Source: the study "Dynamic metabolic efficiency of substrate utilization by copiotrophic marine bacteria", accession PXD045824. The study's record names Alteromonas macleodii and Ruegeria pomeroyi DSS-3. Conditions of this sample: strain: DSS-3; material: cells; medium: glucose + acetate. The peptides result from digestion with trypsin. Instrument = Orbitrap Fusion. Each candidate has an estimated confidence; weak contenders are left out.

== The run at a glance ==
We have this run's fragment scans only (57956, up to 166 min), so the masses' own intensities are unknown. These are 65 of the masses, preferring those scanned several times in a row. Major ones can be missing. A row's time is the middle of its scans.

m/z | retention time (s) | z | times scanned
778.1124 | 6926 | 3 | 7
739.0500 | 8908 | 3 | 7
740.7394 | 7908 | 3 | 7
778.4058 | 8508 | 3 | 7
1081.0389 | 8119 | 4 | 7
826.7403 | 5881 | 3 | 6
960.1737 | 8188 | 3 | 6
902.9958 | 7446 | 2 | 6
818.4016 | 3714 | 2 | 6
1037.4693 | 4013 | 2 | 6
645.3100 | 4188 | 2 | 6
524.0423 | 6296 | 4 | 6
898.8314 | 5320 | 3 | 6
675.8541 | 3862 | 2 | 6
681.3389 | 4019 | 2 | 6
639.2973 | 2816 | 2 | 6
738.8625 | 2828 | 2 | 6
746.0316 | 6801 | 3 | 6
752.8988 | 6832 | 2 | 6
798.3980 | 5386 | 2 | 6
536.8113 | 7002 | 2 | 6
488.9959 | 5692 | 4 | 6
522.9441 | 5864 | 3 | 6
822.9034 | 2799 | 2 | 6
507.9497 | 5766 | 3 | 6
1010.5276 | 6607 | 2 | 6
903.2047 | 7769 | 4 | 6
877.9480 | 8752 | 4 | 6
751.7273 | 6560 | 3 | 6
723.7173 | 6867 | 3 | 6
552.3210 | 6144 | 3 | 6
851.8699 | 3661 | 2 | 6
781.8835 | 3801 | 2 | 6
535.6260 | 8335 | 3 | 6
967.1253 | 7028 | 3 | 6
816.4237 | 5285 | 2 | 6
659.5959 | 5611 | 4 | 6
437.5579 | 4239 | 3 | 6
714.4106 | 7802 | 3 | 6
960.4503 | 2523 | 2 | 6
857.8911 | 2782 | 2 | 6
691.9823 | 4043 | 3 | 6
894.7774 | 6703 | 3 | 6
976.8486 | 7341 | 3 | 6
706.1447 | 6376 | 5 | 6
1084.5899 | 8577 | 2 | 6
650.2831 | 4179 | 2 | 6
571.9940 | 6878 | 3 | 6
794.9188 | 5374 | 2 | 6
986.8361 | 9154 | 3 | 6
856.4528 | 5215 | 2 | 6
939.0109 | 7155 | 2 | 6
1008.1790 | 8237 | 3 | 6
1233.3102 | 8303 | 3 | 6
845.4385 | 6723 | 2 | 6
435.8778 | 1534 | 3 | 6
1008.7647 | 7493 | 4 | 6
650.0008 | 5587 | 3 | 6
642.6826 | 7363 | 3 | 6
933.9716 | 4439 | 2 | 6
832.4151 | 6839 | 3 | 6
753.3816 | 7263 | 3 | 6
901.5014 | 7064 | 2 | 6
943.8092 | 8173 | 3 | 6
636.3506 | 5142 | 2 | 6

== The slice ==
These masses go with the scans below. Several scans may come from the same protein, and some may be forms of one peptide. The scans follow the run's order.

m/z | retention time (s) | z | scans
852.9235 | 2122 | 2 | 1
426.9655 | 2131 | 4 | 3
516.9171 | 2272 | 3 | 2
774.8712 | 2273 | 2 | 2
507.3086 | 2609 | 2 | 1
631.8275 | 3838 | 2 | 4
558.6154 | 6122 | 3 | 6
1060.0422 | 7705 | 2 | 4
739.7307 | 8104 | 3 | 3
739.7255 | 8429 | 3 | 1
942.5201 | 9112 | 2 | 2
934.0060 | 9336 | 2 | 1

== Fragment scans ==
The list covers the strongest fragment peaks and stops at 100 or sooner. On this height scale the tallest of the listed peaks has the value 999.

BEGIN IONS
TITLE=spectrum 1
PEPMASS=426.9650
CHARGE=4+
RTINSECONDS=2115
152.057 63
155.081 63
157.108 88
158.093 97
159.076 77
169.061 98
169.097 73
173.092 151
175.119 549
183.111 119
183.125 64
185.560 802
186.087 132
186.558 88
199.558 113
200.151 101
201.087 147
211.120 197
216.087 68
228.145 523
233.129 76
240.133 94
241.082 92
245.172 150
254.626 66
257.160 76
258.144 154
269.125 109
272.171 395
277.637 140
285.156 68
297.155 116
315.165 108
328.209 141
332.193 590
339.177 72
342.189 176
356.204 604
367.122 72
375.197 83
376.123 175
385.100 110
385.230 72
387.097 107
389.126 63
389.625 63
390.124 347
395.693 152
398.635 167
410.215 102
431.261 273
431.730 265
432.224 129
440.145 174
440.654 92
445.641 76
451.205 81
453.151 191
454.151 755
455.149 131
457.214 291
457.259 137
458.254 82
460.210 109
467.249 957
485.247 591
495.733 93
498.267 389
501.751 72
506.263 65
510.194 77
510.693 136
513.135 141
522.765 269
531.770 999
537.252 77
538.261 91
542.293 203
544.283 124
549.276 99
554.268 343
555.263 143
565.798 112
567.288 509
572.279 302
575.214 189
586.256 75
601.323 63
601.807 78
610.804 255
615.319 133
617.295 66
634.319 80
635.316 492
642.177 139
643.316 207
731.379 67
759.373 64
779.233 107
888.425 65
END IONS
Candidate sequences:
1. RAQESAEAARPYAER (0.99)
Protein: ATP synthase gamma chain (atpG, Q5LNP0)
Peak identities:
175.119  y1 +R
375.197  y3 +AE
538.261  y4 +Y
635.316  y5 +P
431.730  y7++ +AR
467.249  y8++ +A
531.770  y9++ +E
567.288  y10++ +A
610.804  y11++ +S
228.145  b2 +RA
356.204  b3 +Q
485.247  b4 +E
572.279  b5 +S
643.316  b6 +A
157.108  y1-H2O
158.093  y1-NH3
522.765  y9-H2O++
211.120  b2-NH3
339.177  b3-NH3
554.268  b5-H2O
277.637  b5-H2O++
200.151  a2
328.209  a3
544.283  a5
615.319  a6
159.076  SA internal
173.092  AE-CO internal
201.087  AE internal

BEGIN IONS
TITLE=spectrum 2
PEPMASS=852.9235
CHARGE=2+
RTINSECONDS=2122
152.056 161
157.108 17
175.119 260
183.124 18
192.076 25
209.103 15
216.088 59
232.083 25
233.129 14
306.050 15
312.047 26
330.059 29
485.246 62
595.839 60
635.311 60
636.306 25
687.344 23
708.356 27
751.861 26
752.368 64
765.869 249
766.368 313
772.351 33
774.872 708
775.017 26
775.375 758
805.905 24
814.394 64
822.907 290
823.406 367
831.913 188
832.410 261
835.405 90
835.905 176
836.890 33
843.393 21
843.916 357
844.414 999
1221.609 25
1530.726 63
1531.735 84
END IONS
Same neutral mass as scan 1, in a different charge state and at about the same time. The peaks in common include scan 1's b4, y1 and y5.
Candidate sequences:
1. RAQESAEAARPYAER (0.90)
Protein: ATP synthase gamma chain (atpG, Q5LNP0)
Peak identities:
175.119  y1 +R
635.311  y5
774.872  y14++
485.246  b4
772.351  b7 +SAE
843.393  b8 +A
1530.726  b14
765.869  b14++
157.108  y1-H2O
843.916  prec-H2O++
844.414  prec-NH3++
766.368  b14++ iso1
775.375  y14++ iso1
1531.735  b14 iso1

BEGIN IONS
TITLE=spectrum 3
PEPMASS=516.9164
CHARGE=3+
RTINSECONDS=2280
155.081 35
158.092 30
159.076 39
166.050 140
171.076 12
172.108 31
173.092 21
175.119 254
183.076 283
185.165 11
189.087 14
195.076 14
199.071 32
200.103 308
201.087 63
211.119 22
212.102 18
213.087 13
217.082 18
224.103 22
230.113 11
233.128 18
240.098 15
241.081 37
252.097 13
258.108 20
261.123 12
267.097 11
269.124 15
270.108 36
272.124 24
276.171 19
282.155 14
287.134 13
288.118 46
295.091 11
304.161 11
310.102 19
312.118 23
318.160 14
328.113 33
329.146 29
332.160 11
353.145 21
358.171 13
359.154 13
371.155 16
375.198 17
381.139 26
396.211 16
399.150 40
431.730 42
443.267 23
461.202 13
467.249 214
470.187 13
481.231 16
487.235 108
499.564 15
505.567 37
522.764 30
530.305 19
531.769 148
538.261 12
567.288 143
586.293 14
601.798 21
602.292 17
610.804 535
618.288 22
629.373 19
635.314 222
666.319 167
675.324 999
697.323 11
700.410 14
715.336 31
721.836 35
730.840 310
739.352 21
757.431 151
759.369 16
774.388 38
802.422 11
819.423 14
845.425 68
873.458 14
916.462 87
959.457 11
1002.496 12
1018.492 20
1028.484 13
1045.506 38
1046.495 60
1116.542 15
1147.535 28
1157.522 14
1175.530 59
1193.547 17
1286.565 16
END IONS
Compared with scan 1, this peptide measures about 156.10 Da lighter. The peaks in common include that scan's y3, y4, y5, y7++, y8++, y9++, y10++ and y11++. Moved by the same mass: that scan's b3 to 200.103 (b2 here), b4 to 329.146 (b3 here).
Candidate sequences:
1. AQESAEAARPYAER (0.99)
Protein: ATP synthase gamma chain (atpG, Q5LNP0)
Peak identities:
175.119  y1 +R
304.161  y2 +E
375.198  y3 +A
538.261  y4 +Y
635.314  y5 +P
318.160  y5++
396.211  y6++ +R
431.730  y7++ +A
467.249  y8++ +A
531.769  y9++ +E
567.288  y10++ +A
610.804  y11++ +S
675.324  y12++ +E
739.352  y13++ +Q
200.103  b2 +AQ
329.146  b3 +E
158.092  y1-NH3
287.134  y2-NH3
358.171  y3-NH3
261.123  y4-NH3++
618.288  y5-NH3
774.388  y6-NH3
845.425  y7-NH3
916.462  y8-NH3
1045.506  y9-NH3
522.764  y9-H2O++
1116.542  y10-NH3
601.798  y11-H2O++
602.292  y11-NH3++
666.319  y12-H2O++
730.840  y13-NH3++
183.076  b2-NH3
312.118  b3-NH3
399.150  b4-NH3
470.187  b5-NH3
1157.522  b11-NH3
172.108  a2
159.076  SA internal
173.092  AE-CO internal
189.087  ES-CO internal
199.071  ES-H2O internal
201.087  AE internal
217.082  ES internal
230.113  QE-CO internal
240.098  QE-H2O internal
258.108  QE internal
270.108  ESA-H2O internal
272.124  AEA internal
288.118  ESA internal
332.160  PYA internal
359.154  SAEA internal
461.202  PYAE internal
Further peaks fit a co-eluting peptide: FKGAVVNAAR/2 at m/z 516.80, with b2 276.171, y5 530.305, y6 629.373, y7 700.410, y8 757.431

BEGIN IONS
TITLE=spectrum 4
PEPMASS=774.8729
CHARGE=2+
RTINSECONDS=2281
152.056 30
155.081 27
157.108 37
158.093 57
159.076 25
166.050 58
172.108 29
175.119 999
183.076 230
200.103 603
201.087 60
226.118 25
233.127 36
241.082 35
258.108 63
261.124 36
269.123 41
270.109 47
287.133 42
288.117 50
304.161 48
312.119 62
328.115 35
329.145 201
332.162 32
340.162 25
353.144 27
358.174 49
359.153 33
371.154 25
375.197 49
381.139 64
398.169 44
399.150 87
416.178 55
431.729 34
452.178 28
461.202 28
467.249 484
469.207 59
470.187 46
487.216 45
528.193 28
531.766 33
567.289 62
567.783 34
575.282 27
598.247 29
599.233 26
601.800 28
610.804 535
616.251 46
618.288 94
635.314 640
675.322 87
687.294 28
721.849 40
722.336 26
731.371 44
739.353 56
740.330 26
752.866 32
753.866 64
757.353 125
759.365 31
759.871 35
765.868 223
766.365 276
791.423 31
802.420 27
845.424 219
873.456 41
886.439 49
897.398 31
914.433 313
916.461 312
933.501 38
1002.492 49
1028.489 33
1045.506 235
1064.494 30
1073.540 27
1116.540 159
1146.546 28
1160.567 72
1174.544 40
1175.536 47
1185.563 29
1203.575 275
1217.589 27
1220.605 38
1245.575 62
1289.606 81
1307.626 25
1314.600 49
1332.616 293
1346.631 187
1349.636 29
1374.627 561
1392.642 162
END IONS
The same neutral mass as scan 3, at another charge and at about the same time. Recurring here: that scan's y5, y7++, y8++, y9++, y10++, y11++, y12++ and y13++.
Candidate sequences:
1. AQESAEAARPYAER (0.99)
Protein: ATP synthase gamma chain (atpG, Q5LNP0)
Peak identities:
175.119  y1 +R
304.161  y2 +E
375.197  y3 +A
635.314  y5 +PY
791.423  y6 +R
431.729  y7++ +A
933.501  y8 +A
467.249  y8++
531.766  y9++ +E
567.289  y10++ +A
1220.605  y11 +S
610.804  y11++
1349.636  y12 +E
675.322  y12++
739.353  y13++ +Q
200.103  b2 +AQ
329.145  b3 +E
416.178  b4 +S
487.216  b5 +A
616.251  b6 +E
687.294  b7 +A
914.433  b9 +AR
1174.544  b11 +PY
1245.575  b12 +A
1374.627  b13 +E
157.108  y1-H2O
158.093  y1-NH3
287.133  y2-NH3
358.174  y3-NH3
618.288  y5-NH3
845.424  y7-NH3
916.461  y8-NH3
1045.506  y9-NH3
1116.540  y10-NH3
1203.575  y11-NH3
601.800  y11-H2O++
1332.616  y12-NH3
183.076  b2-NH3
312.119  b3-NH3
398.169  b4-H2O
399.150  b4-NH3
469.207  b5-H2O
470.187  b5-NH3
598.247  b6-H2O
599.233  b6-NH3
740.330  b8-H2O
897.398  b9-NH3
172.108  a2
886.439  a9
1146.546  a11
1217.589  a12
1346.631  a13
765.868  prec-H2O++
766.365  prec-NH3++
159.076  SA internal
201.087  AE internal
233.127  PY-CO internal
258.108  QE internal
261.124  PY internal
270.109  ESA-H2O internal
288.117  ESA internal
332.162  PYA internal
359.153  SAEA internal
461.202  PYAE internal

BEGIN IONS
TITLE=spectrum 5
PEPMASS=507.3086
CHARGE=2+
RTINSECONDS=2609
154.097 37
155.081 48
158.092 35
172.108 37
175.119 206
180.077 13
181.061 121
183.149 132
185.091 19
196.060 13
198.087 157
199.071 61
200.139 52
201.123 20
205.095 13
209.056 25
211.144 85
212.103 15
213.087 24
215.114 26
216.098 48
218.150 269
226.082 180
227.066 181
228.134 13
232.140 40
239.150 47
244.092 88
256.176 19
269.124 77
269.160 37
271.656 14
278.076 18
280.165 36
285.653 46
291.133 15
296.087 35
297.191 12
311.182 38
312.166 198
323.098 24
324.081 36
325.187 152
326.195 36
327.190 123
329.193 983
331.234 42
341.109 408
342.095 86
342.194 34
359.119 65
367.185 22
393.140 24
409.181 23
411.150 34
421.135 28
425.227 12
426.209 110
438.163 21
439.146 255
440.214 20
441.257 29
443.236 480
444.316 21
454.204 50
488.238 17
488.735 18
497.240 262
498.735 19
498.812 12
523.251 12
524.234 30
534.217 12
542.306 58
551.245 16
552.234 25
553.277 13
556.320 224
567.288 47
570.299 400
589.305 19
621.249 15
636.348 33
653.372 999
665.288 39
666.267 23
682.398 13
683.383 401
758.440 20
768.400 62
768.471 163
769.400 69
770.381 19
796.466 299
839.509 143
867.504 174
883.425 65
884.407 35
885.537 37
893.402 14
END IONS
Candidate sequences:
1. VRANELLAK (0.99)
Protein: ATP synthase gamma chain (atpG, Q5LNP0)
Peak identities:
218.150  y2 +AK
331.234  y3 +L
444.316  y4 +L
758.440  y7 +ANE
256.176  b2 +VR
441.257  b4 +AN
570.299  b5 +E
285.653  b5++
683.383  b6 +L
342.194  b6++
796.466  b7 +L
867.504  b8 +A
200.139  y2-H2O
201.123  y2-NH3
239.150  b2-NH3
553.277  b5-NH3
542.306  a5
768.471  a7
839.509  a8
Further peaks fit a co-eluting peptide: QDDPLNPGR/2 at m/z 506.25, with y1 175.119, y2 232.140, b2 244.092, y3 329.193, b3 359.119, y4 443.236, y5 556.320, y6 653.372, y7 768.400, y8 883.425

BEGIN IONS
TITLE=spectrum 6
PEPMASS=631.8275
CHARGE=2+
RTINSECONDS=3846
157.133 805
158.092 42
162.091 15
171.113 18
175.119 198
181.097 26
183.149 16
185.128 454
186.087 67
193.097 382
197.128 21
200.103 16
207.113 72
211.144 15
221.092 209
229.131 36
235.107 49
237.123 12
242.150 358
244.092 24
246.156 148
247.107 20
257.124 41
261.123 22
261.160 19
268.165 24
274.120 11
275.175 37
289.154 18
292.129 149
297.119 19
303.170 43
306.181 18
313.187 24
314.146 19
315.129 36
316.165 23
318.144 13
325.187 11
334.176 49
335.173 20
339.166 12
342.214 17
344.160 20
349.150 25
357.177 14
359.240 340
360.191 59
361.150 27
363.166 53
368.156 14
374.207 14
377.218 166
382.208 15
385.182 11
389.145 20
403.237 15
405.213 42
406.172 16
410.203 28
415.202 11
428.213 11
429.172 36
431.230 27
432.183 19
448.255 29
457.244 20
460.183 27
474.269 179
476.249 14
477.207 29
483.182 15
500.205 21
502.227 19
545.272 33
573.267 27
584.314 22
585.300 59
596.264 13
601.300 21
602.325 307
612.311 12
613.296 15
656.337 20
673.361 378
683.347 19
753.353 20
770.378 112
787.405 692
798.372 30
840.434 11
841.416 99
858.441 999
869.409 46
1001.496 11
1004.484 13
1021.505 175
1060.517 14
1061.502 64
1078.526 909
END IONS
Candidate sequences:
1. ALGYANAQDIAR (0.99)
Protein: ATP synthase gamma chain (atpG, Q5LNP0)
Peak identities:
175.119  y1 +R
246.156  y2 +A
359.240  y3 +I
474.269  y4 +D
602.325  y5 +Q
673.361  y6 +A
787.405  y7 +N
858.441  y8 +A
1021.505  y9 +Y
1078.526  y10 +G
185.128  b2 +AL
242.150  b3 +G
405.213  b4 +Y
476.249  b5 +A
158.092  y1-NH3
229.131  y2-NH3
342.214  y3-NH3
457.244  y4-NH3
584.314  y5-H2O
585.300  y5-NH3
656.337  y6-NH3
770.378  y7-NH3
840.434  y8-H2O
841.416  y8-NH3
1004.484  y9-NH3
1060.517  y10-H2O
1061.502  y10-NH3
573.267  b6-NH3
157.133  a2
377.218  a4
448.255  a5
171.113  LG internal
186.087  AN internal
193.097  GY-CO internal
200.103  AQ internal
207.113  YA-CO internal
221.092  GY internal
235.107  YA internal
244.092  QD internal
257.124  ANA internal
292.129  GYA internal
314.146  NAQ internal
315.129  AQD internal
334.176  LGY internal
349.150  YAN internal
357.177  QDI internal
385.182  ANAQ internal
406.172  GYAN internal
428.213  AQDI internal
429.172  NAQD internal

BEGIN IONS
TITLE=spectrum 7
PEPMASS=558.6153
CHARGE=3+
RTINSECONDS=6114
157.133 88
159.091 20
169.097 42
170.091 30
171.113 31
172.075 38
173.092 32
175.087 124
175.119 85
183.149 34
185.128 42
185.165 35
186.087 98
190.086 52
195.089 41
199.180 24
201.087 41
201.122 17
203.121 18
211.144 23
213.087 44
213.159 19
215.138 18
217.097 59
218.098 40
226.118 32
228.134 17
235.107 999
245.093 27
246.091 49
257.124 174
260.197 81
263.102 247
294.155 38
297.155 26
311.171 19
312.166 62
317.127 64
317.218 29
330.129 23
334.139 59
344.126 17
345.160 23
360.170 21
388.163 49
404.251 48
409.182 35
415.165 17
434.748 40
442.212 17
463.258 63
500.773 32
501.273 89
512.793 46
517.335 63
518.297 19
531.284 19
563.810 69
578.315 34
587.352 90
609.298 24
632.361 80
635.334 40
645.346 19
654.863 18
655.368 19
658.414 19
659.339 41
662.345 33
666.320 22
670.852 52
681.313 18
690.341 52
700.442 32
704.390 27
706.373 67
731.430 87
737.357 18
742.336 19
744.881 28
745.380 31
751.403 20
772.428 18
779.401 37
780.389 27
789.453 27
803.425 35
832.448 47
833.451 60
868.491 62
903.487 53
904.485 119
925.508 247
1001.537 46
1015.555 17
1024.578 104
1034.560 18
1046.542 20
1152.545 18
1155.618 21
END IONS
Candidate sequences:
1. DFAANMVGHVDLSGIK (0.99)
Protein: ATP synthase gamma chain (atpG, Q5LNP0)
Peak identities:
260.197  y2 +IK
317.218  y3 +G
404.251  y4 +S
517.335  y5 +L
632.361  y6 +D
731.430  y7 +V
868.491  y8 +H
434.748  y8++
925.508  y9 +G
463.258  y9++
1024.578  y10 +V
512.793  y10++
1155.618  y11 +M
578.315  y11++
635.334  y12++ +N
670.852  y13++ +A
706.373  y14++ +A
263.102  b2 +DF
334.139  b3 +A
662.345  y13-NH3++
245.093  b2-H2O
235.107  a2
171.113  GI internal
186.087  AN internal
195.089  GH internal
201.122  LS internal
218.098  NM-CO internal
246.091  NM internal
257.124  AAN internal
294.155  VGH internal
317.127  ANM internal
345.160  NMV internal
388.163  AANM internal
409.182  GHVD internal

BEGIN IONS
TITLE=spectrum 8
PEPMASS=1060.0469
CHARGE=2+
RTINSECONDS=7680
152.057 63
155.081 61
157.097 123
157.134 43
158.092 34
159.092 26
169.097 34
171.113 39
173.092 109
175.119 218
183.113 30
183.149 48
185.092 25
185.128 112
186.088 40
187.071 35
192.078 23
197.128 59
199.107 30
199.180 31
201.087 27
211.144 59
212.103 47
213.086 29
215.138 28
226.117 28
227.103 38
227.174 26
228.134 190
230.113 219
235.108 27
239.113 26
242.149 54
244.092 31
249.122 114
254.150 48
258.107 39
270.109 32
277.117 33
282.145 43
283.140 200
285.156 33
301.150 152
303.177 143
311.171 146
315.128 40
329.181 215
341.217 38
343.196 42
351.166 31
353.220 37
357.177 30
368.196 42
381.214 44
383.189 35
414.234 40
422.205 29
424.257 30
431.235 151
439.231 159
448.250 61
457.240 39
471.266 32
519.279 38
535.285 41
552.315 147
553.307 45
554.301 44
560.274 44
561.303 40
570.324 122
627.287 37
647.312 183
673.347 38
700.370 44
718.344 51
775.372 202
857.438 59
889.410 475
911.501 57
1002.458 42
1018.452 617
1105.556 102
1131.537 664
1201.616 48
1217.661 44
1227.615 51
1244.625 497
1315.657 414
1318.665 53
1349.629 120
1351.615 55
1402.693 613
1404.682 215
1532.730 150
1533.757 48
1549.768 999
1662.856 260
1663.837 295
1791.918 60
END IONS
Candidate sequences:
1. GVATQIFSALLENGASEQGAR (0.99)
Protein: ATP synthase gamma chain (atpG, Q5LNP0)
Peak identities:
175.119  y1 +R
303.177  y3 +GA
431.235  y4 +Q
560.274  y5 +E
647.312  y6 +S
718.344  y7 +A
775.372  y8 +G
889.410  y9 +N
1018.452  y10 +E
1131.537  y11 +L
1244.625  y12 +L
1315.657  y13 +A
1402.693  y14 +S
1549.768  y15 +F
1662.856  y16 +I
157.097  b2 +GV
228.134  b3 +A
329.181  b4 +T
457.240  b5 +Q
570.324  b6 +I
158.092  y1-NH3
1532.730  y15-NH3
311.171  b4-H2O
439.231  b5-H2O
552.315  b6-H2O
700.370  b7-NH3
155.081  AT-H2O internal
157.134  AL-CO internal
171.113  VA internal
173.092  AT internal
185.128  AL internal
186.088  QG internal
199.180  LL-CO internal
212.103  TQ-H2O internal
227.174  LL internal
230.113  TQ internal
235.108  FS internal
242.149  QI internal
244.092  EN internal
258.107  EQ internal
283.140  ATQ-H2O internal
301.150  ATQ internal
315.128  EQG internal
343.196  TQI internal
357.177  LEN internal
414.234  ATQI internal

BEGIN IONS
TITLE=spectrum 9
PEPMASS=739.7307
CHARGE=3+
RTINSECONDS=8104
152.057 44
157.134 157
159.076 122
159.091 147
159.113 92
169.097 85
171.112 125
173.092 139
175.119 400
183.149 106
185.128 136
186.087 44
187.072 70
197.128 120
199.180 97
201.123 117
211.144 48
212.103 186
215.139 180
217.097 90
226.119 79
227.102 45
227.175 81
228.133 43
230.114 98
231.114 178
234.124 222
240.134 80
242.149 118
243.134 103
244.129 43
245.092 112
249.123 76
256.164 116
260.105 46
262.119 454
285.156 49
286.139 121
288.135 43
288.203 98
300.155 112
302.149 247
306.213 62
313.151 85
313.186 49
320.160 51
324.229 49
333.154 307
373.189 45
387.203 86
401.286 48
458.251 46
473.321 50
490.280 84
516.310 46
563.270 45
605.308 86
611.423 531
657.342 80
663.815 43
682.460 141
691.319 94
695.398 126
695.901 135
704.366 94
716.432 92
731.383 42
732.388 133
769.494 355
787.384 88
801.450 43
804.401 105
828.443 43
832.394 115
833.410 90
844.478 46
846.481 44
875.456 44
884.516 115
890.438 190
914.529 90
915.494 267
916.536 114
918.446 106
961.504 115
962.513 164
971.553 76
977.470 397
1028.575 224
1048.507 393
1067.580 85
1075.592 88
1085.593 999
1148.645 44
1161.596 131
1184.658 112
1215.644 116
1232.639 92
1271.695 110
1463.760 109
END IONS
Candidate sequences:
1. FNAVMAGLAASVGGSDSAPLLLR (0.99)
Protein: ATP synthase gamma chain (atpG, Q5LNP0)
Peak identities:
175.119  y1 +R
288.203  y2 +L
401.286  y3 +L
611.423  y5 +PL
306.213  y5++
682.460  y6 +A
769.494  y7 +S
884.516  y8 +D
971.553  y9 +S
1028.575  y10 +G
1085.593  y11 +G
1184.658  y12 +V
1271.695  y13 +S
262.119  b2 +FN
333.154  b3 +A
563.270  b5 +VM
691.319  b7 +AG
804.401  b8 +L
875.456  b9 +A
1067.580  y11-H2O
245.092  b2-NH3
787.384  b8-NH3
234.124  a2
212.103  AAS-H2O internal
226.119  SVG-H2O internal
230.114  AAS internal
242.149  AGL internal
244.129  SVG internal
256.164  LAA internal
260.105  MAG internal
285.156  NAV internal
313.186  AGLA internal
324.229  PLL internal
373.189  AVMA internal

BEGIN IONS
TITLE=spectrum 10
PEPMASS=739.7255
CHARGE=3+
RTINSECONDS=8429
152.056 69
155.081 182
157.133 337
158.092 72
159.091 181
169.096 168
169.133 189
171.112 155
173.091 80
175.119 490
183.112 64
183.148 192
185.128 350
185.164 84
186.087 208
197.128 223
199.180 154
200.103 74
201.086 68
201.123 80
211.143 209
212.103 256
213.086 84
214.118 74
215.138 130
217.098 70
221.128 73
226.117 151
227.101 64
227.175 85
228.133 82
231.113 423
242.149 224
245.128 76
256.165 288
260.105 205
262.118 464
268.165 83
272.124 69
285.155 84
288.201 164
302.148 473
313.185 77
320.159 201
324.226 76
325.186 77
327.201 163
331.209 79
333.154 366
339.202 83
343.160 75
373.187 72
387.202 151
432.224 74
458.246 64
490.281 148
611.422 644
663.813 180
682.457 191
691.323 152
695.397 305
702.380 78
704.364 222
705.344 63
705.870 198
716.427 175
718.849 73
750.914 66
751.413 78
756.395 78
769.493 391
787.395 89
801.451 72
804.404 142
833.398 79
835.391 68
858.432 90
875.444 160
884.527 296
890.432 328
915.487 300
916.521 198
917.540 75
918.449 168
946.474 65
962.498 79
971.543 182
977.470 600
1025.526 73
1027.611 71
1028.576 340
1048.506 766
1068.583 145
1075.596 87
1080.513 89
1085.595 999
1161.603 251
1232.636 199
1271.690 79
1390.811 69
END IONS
Same precursor as scan 9, but 5 min later. Recurring here: scan 9's y5, y6, y7, y8, y9, y10, y11 and y13.
Candidate sequences:
1. FNAVMAGLAASVGGSDSAPLLLR (0.99)
Protein: ATP synthase gamma chain (atpG, Q5LNP0)
Peak identities:
175.119  y1 +R
288.201  y2 +L
611.422  y5 +PLL
682.457  y6 +A
769.493  y7 +S
884.527  y8 +D
971.543  y9 +S
1028.576  y10 +G
1085.595  y11 +G
1271.690  y13 +SV
262.118  b2 +FN
333.154  b3 +A
432.224  b4 +V
691.323  b7 +MAG
804.404  b8 +L
875.444  b9 +A
946.474  b10 +A
158.092  y1-NH3
1068.583  y11-NH3
214.118  VGG internal
242.149  AGL internal
256.165  LAA internal
260.105  MAG internal
285.155  NAV internal
313.185  AGLA internal
324.226  PLL internal
373.187  AVMA internal

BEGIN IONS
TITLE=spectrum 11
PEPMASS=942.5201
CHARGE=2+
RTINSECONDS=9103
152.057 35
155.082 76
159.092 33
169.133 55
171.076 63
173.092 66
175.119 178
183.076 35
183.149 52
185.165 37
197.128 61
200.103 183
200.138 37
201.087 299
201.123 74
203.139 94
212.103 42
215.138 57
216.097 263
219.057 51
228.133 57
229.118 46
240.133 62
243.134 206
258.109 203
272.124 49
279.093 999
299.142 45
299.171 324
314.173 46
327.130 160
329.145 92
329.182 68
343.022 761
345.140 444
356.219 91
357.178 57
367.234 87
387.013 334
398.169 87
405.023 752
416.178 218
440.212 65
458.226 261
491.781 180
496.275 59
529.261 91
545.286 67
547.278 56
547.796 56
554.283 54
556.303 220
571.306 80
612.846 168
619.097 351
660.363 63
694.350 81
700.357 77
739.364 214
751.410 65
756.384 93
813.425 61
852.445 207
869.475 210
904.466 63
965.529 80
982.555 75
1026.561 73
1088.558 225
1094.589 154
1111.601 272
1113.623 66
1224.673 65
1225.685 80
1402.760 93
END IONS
Candidate sequences:
1. QAVITNELIEIISGAEAL (0.99)
Protein: ATP synthase gamma chain (atpG, Q5LNP0)
Peak identities:
203.139  y2 +AL
547.278  y6
660.363  y7 +I
200.103  b2 +QA
299.171  b3 +V
756.384  b7
869.475  b8 +L
982.555  b9 +I
1111.601  b10 +E
1224.673  b11 +I
314.173  y3-H2O
529.261  y6-H2O
183.076  b2-NH3
496.275  b5-NH3
739.364  b7-NH3
852.445  b8-NH3
965.529  b9-NH3
1094.589  b10-NH3
216.097  SGA internal
258.109  GAE internal
272.124  AEA internal
327.130  TNE-H2O internal
329.145  GAEA internal
329.182  ITN internal
345.140  TNE internal
356.219  ELI internal
357.178  NEL internal
458.226  ITNE internal
1225.685  b11 iso1

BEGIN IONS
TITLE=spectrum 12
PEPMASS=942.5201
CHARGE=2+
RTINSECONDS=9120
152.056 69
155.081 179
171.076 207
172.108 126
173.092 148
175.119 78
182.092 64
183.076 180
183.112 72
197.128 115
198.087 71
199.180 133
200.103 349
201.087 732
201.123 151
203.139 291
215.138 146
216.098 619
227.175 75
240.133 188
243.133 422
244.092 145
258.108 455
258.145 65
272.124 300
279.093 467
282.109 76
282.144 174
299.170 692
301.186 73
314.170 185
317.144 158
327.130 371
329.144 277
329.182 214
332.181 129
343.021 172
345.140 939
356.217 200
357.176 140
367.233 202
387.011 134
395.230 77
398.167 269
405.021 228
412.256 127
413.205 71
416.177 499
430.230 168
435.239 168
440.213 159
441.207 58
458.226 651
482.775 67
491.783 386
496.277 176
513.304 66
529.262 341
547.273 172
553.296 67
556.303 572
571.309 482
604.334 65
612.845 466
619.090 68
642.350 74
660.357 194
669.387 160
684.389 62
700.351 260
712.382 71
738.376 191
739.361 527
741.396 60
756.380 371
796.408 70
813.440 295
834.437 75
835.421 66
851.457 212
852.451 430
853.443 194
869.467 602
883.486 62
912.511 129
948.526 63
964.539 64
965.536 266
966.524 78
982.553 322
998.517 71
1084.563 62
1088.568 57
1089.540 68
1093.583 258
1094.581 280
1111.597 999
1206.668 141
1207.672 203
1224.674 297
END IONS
The same precursor as scan 11 and at about the same time. Recurring here: that scan's b7, b8, b9, b10, b11, y2, y6 and y7.
Candidate sequences:
1. QAVITNELIEIISGAEAL (0.98)
Protein: ATP synthase gamma chain (atpG, Q5LNP0)
Peak identities:
203.139  y2 +AL
332.181  y3 +E
547.273  y6 +SGA
660.357  y7 +I
200.103  b2 +QA
299.170  b3 +V
412.256  b4 +I
513.304  b5 +T
756.380  b7 +NE
869.467  b8 +L
982.553  b9 +I
1111.597  b10 +E
1224.674  b11 +I
314.170  y3-H2O
529.262  y6-H2O
642.350  y7-H2O
182.092  b2-H2O
183.076  b2-NH3
282.144  b3-NH3
395.230  b4-NH3
496.277  b5-NH3
738.376  b7-H2O
739.361  b7-NH3
851.457  b8-H2O
852.451  b8-NH3
964.539  b9-H2O
965.536  b9-NH3
1093.583  b10-H2O
1094.581  b10-NH3
1206.668  b11-H2O
1207.672  b11-NH3
172.108  a2
198.087  SGA-H2O internal
216.098  SGA internal
240.133  ISG-H2O internal
258.108  GAE internal
258.145  ISG internal
272.124  AEA internal
327.130  TNE-H2O internal
329.144  GAEA internal
329.182  ITN internal
345.140  TNE internal
356.217  ELI internal
357.176  NEL internal
458.226  ITNE internal

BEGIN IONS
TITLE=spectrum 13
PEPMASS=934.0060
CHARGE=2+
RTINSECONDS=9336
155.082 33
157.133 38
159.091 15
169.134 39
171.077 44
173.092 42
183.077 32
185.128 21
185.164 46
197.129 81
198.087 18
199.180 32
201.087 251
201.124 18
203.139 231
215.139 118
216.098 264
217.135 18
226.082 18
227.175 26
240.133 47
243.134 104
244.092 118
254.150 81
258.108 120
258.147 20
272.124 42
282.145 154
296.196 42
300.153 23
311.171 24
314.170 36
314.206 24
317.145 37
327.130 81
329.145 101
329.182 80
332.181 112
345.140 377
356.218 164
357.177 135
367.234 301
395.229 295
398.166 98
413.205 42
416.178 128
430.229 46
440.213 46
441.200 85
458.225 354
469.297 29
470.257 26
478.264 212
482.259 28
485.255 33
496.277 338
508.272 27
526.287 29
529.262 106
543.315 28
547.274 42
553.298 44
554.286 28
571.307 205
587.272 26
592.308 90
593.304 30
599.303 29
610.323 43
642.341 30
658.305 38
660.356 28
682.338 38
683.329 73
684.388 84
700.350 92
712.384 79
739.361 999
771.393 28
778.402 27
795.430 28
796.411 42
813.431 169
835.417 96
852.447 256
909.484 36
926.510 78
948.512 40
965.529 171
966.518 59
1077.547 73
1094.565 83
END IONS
Relative to scan 11, the neutral mass is about 17.03 Da lighter. Shared peaks include scan 11's y2, y6 and y7. Moved by the same mass: that scan's b2 to 183.077, b3 to 282.145, b7 to 739.361, b8 to 852.447, b9 to 965.529.
Candidate sequences:
1. (-17.03)-QAVITNELIEIISGAEAL (0.99)
Protein: ATP synthase gamma chain (atpG, Q5LNP0)
Peak identities:
203.139  y2 +AL
332.181  y3 +E
547.274  y6 +SGA
660.356  y7 +I
183.077  b2 +(-17.03)-QA
282.145  b3 +V
395.229  b4 +I
496.277  b5 +T
610.323  b6 +N
739.361  b7 +E
852.447  b8 +L
965.529  b9 +I
1094.565  b10 +E
185.128  y2-H2O
314.170  y3-H2O
529.262  y6-H2O
642.341  y7-H2O
478.264  b5-H2O
592.308  b6-H2O
835.417  b8-NH3
948.512  b9-NH3
1077.547  b10-NH3
155.082  a2
254.150  a3
367.234  a4
173.092  AE-CO internal
197.129  IT-H2O internal
198.087  TN-H2O internal
199.180  LI-CO internal
201.087  AE internal
201.124  IS internal
215.139  IT internal
216.098  TN internal
226.082  NE-H2O internal
227.175  LI internal
243.134  EL internal
244.092  NE internal
258.108  GAE internal
272.124  AEA internal
296.196  VIT-H2O internal
311.171  ITN-H2O internal
314.206  VIT internal
327.130  TNE-H2O internal
329.145  GAEA internal
329.182  ITN internal
345.140  TNE internal
356.218  ELI internal
357.177  NEL internal
458.225  ITNE internal
470.257  NELI internal

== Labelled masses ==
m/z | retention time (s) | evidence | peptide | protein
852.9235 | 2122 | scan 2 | RAQESAEAARPYAER | atpG
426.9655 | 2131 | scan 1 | RAQESAEAARPYAER | atpG
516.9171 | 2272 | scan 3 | AQESAEAARPYAER | atpG
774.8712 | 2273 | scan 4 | AQESAEAARPYAER | atpG
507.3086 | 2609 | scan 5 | VRANELLAK | atpG
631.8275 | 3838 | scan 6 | ALGYANAQDIAR | atpG
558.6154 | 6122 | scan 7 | DFAANMVGHVDLSGIK | atpG
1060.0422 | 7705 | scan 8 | GVATQIFSALLENGASEQGAR | atpG
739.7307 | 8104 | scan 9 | FNAVMAGLAASVGGSDSAPLLLR | atpG
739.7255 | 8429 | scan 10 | FNAVMAGLAASVGGSDSAPLLLR | atpG
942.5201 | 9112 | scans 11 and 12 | QAVITNELIEIISGAEAL | atpG
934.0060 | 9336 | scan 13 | (-17.03)-QAVITNELIEIISGAEAL | atpG

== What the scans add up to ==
- Scans 1, 2, 3, 4, 5, 6, 7, 8, 9, 10, 11, 12 and 13: 8 peptides of ATP synthase gamma chain (atpG, Q5LNP0). These scans cover residues 34-71, 104-112, 132-159, 227-247 and 274-291 of its 291 residues.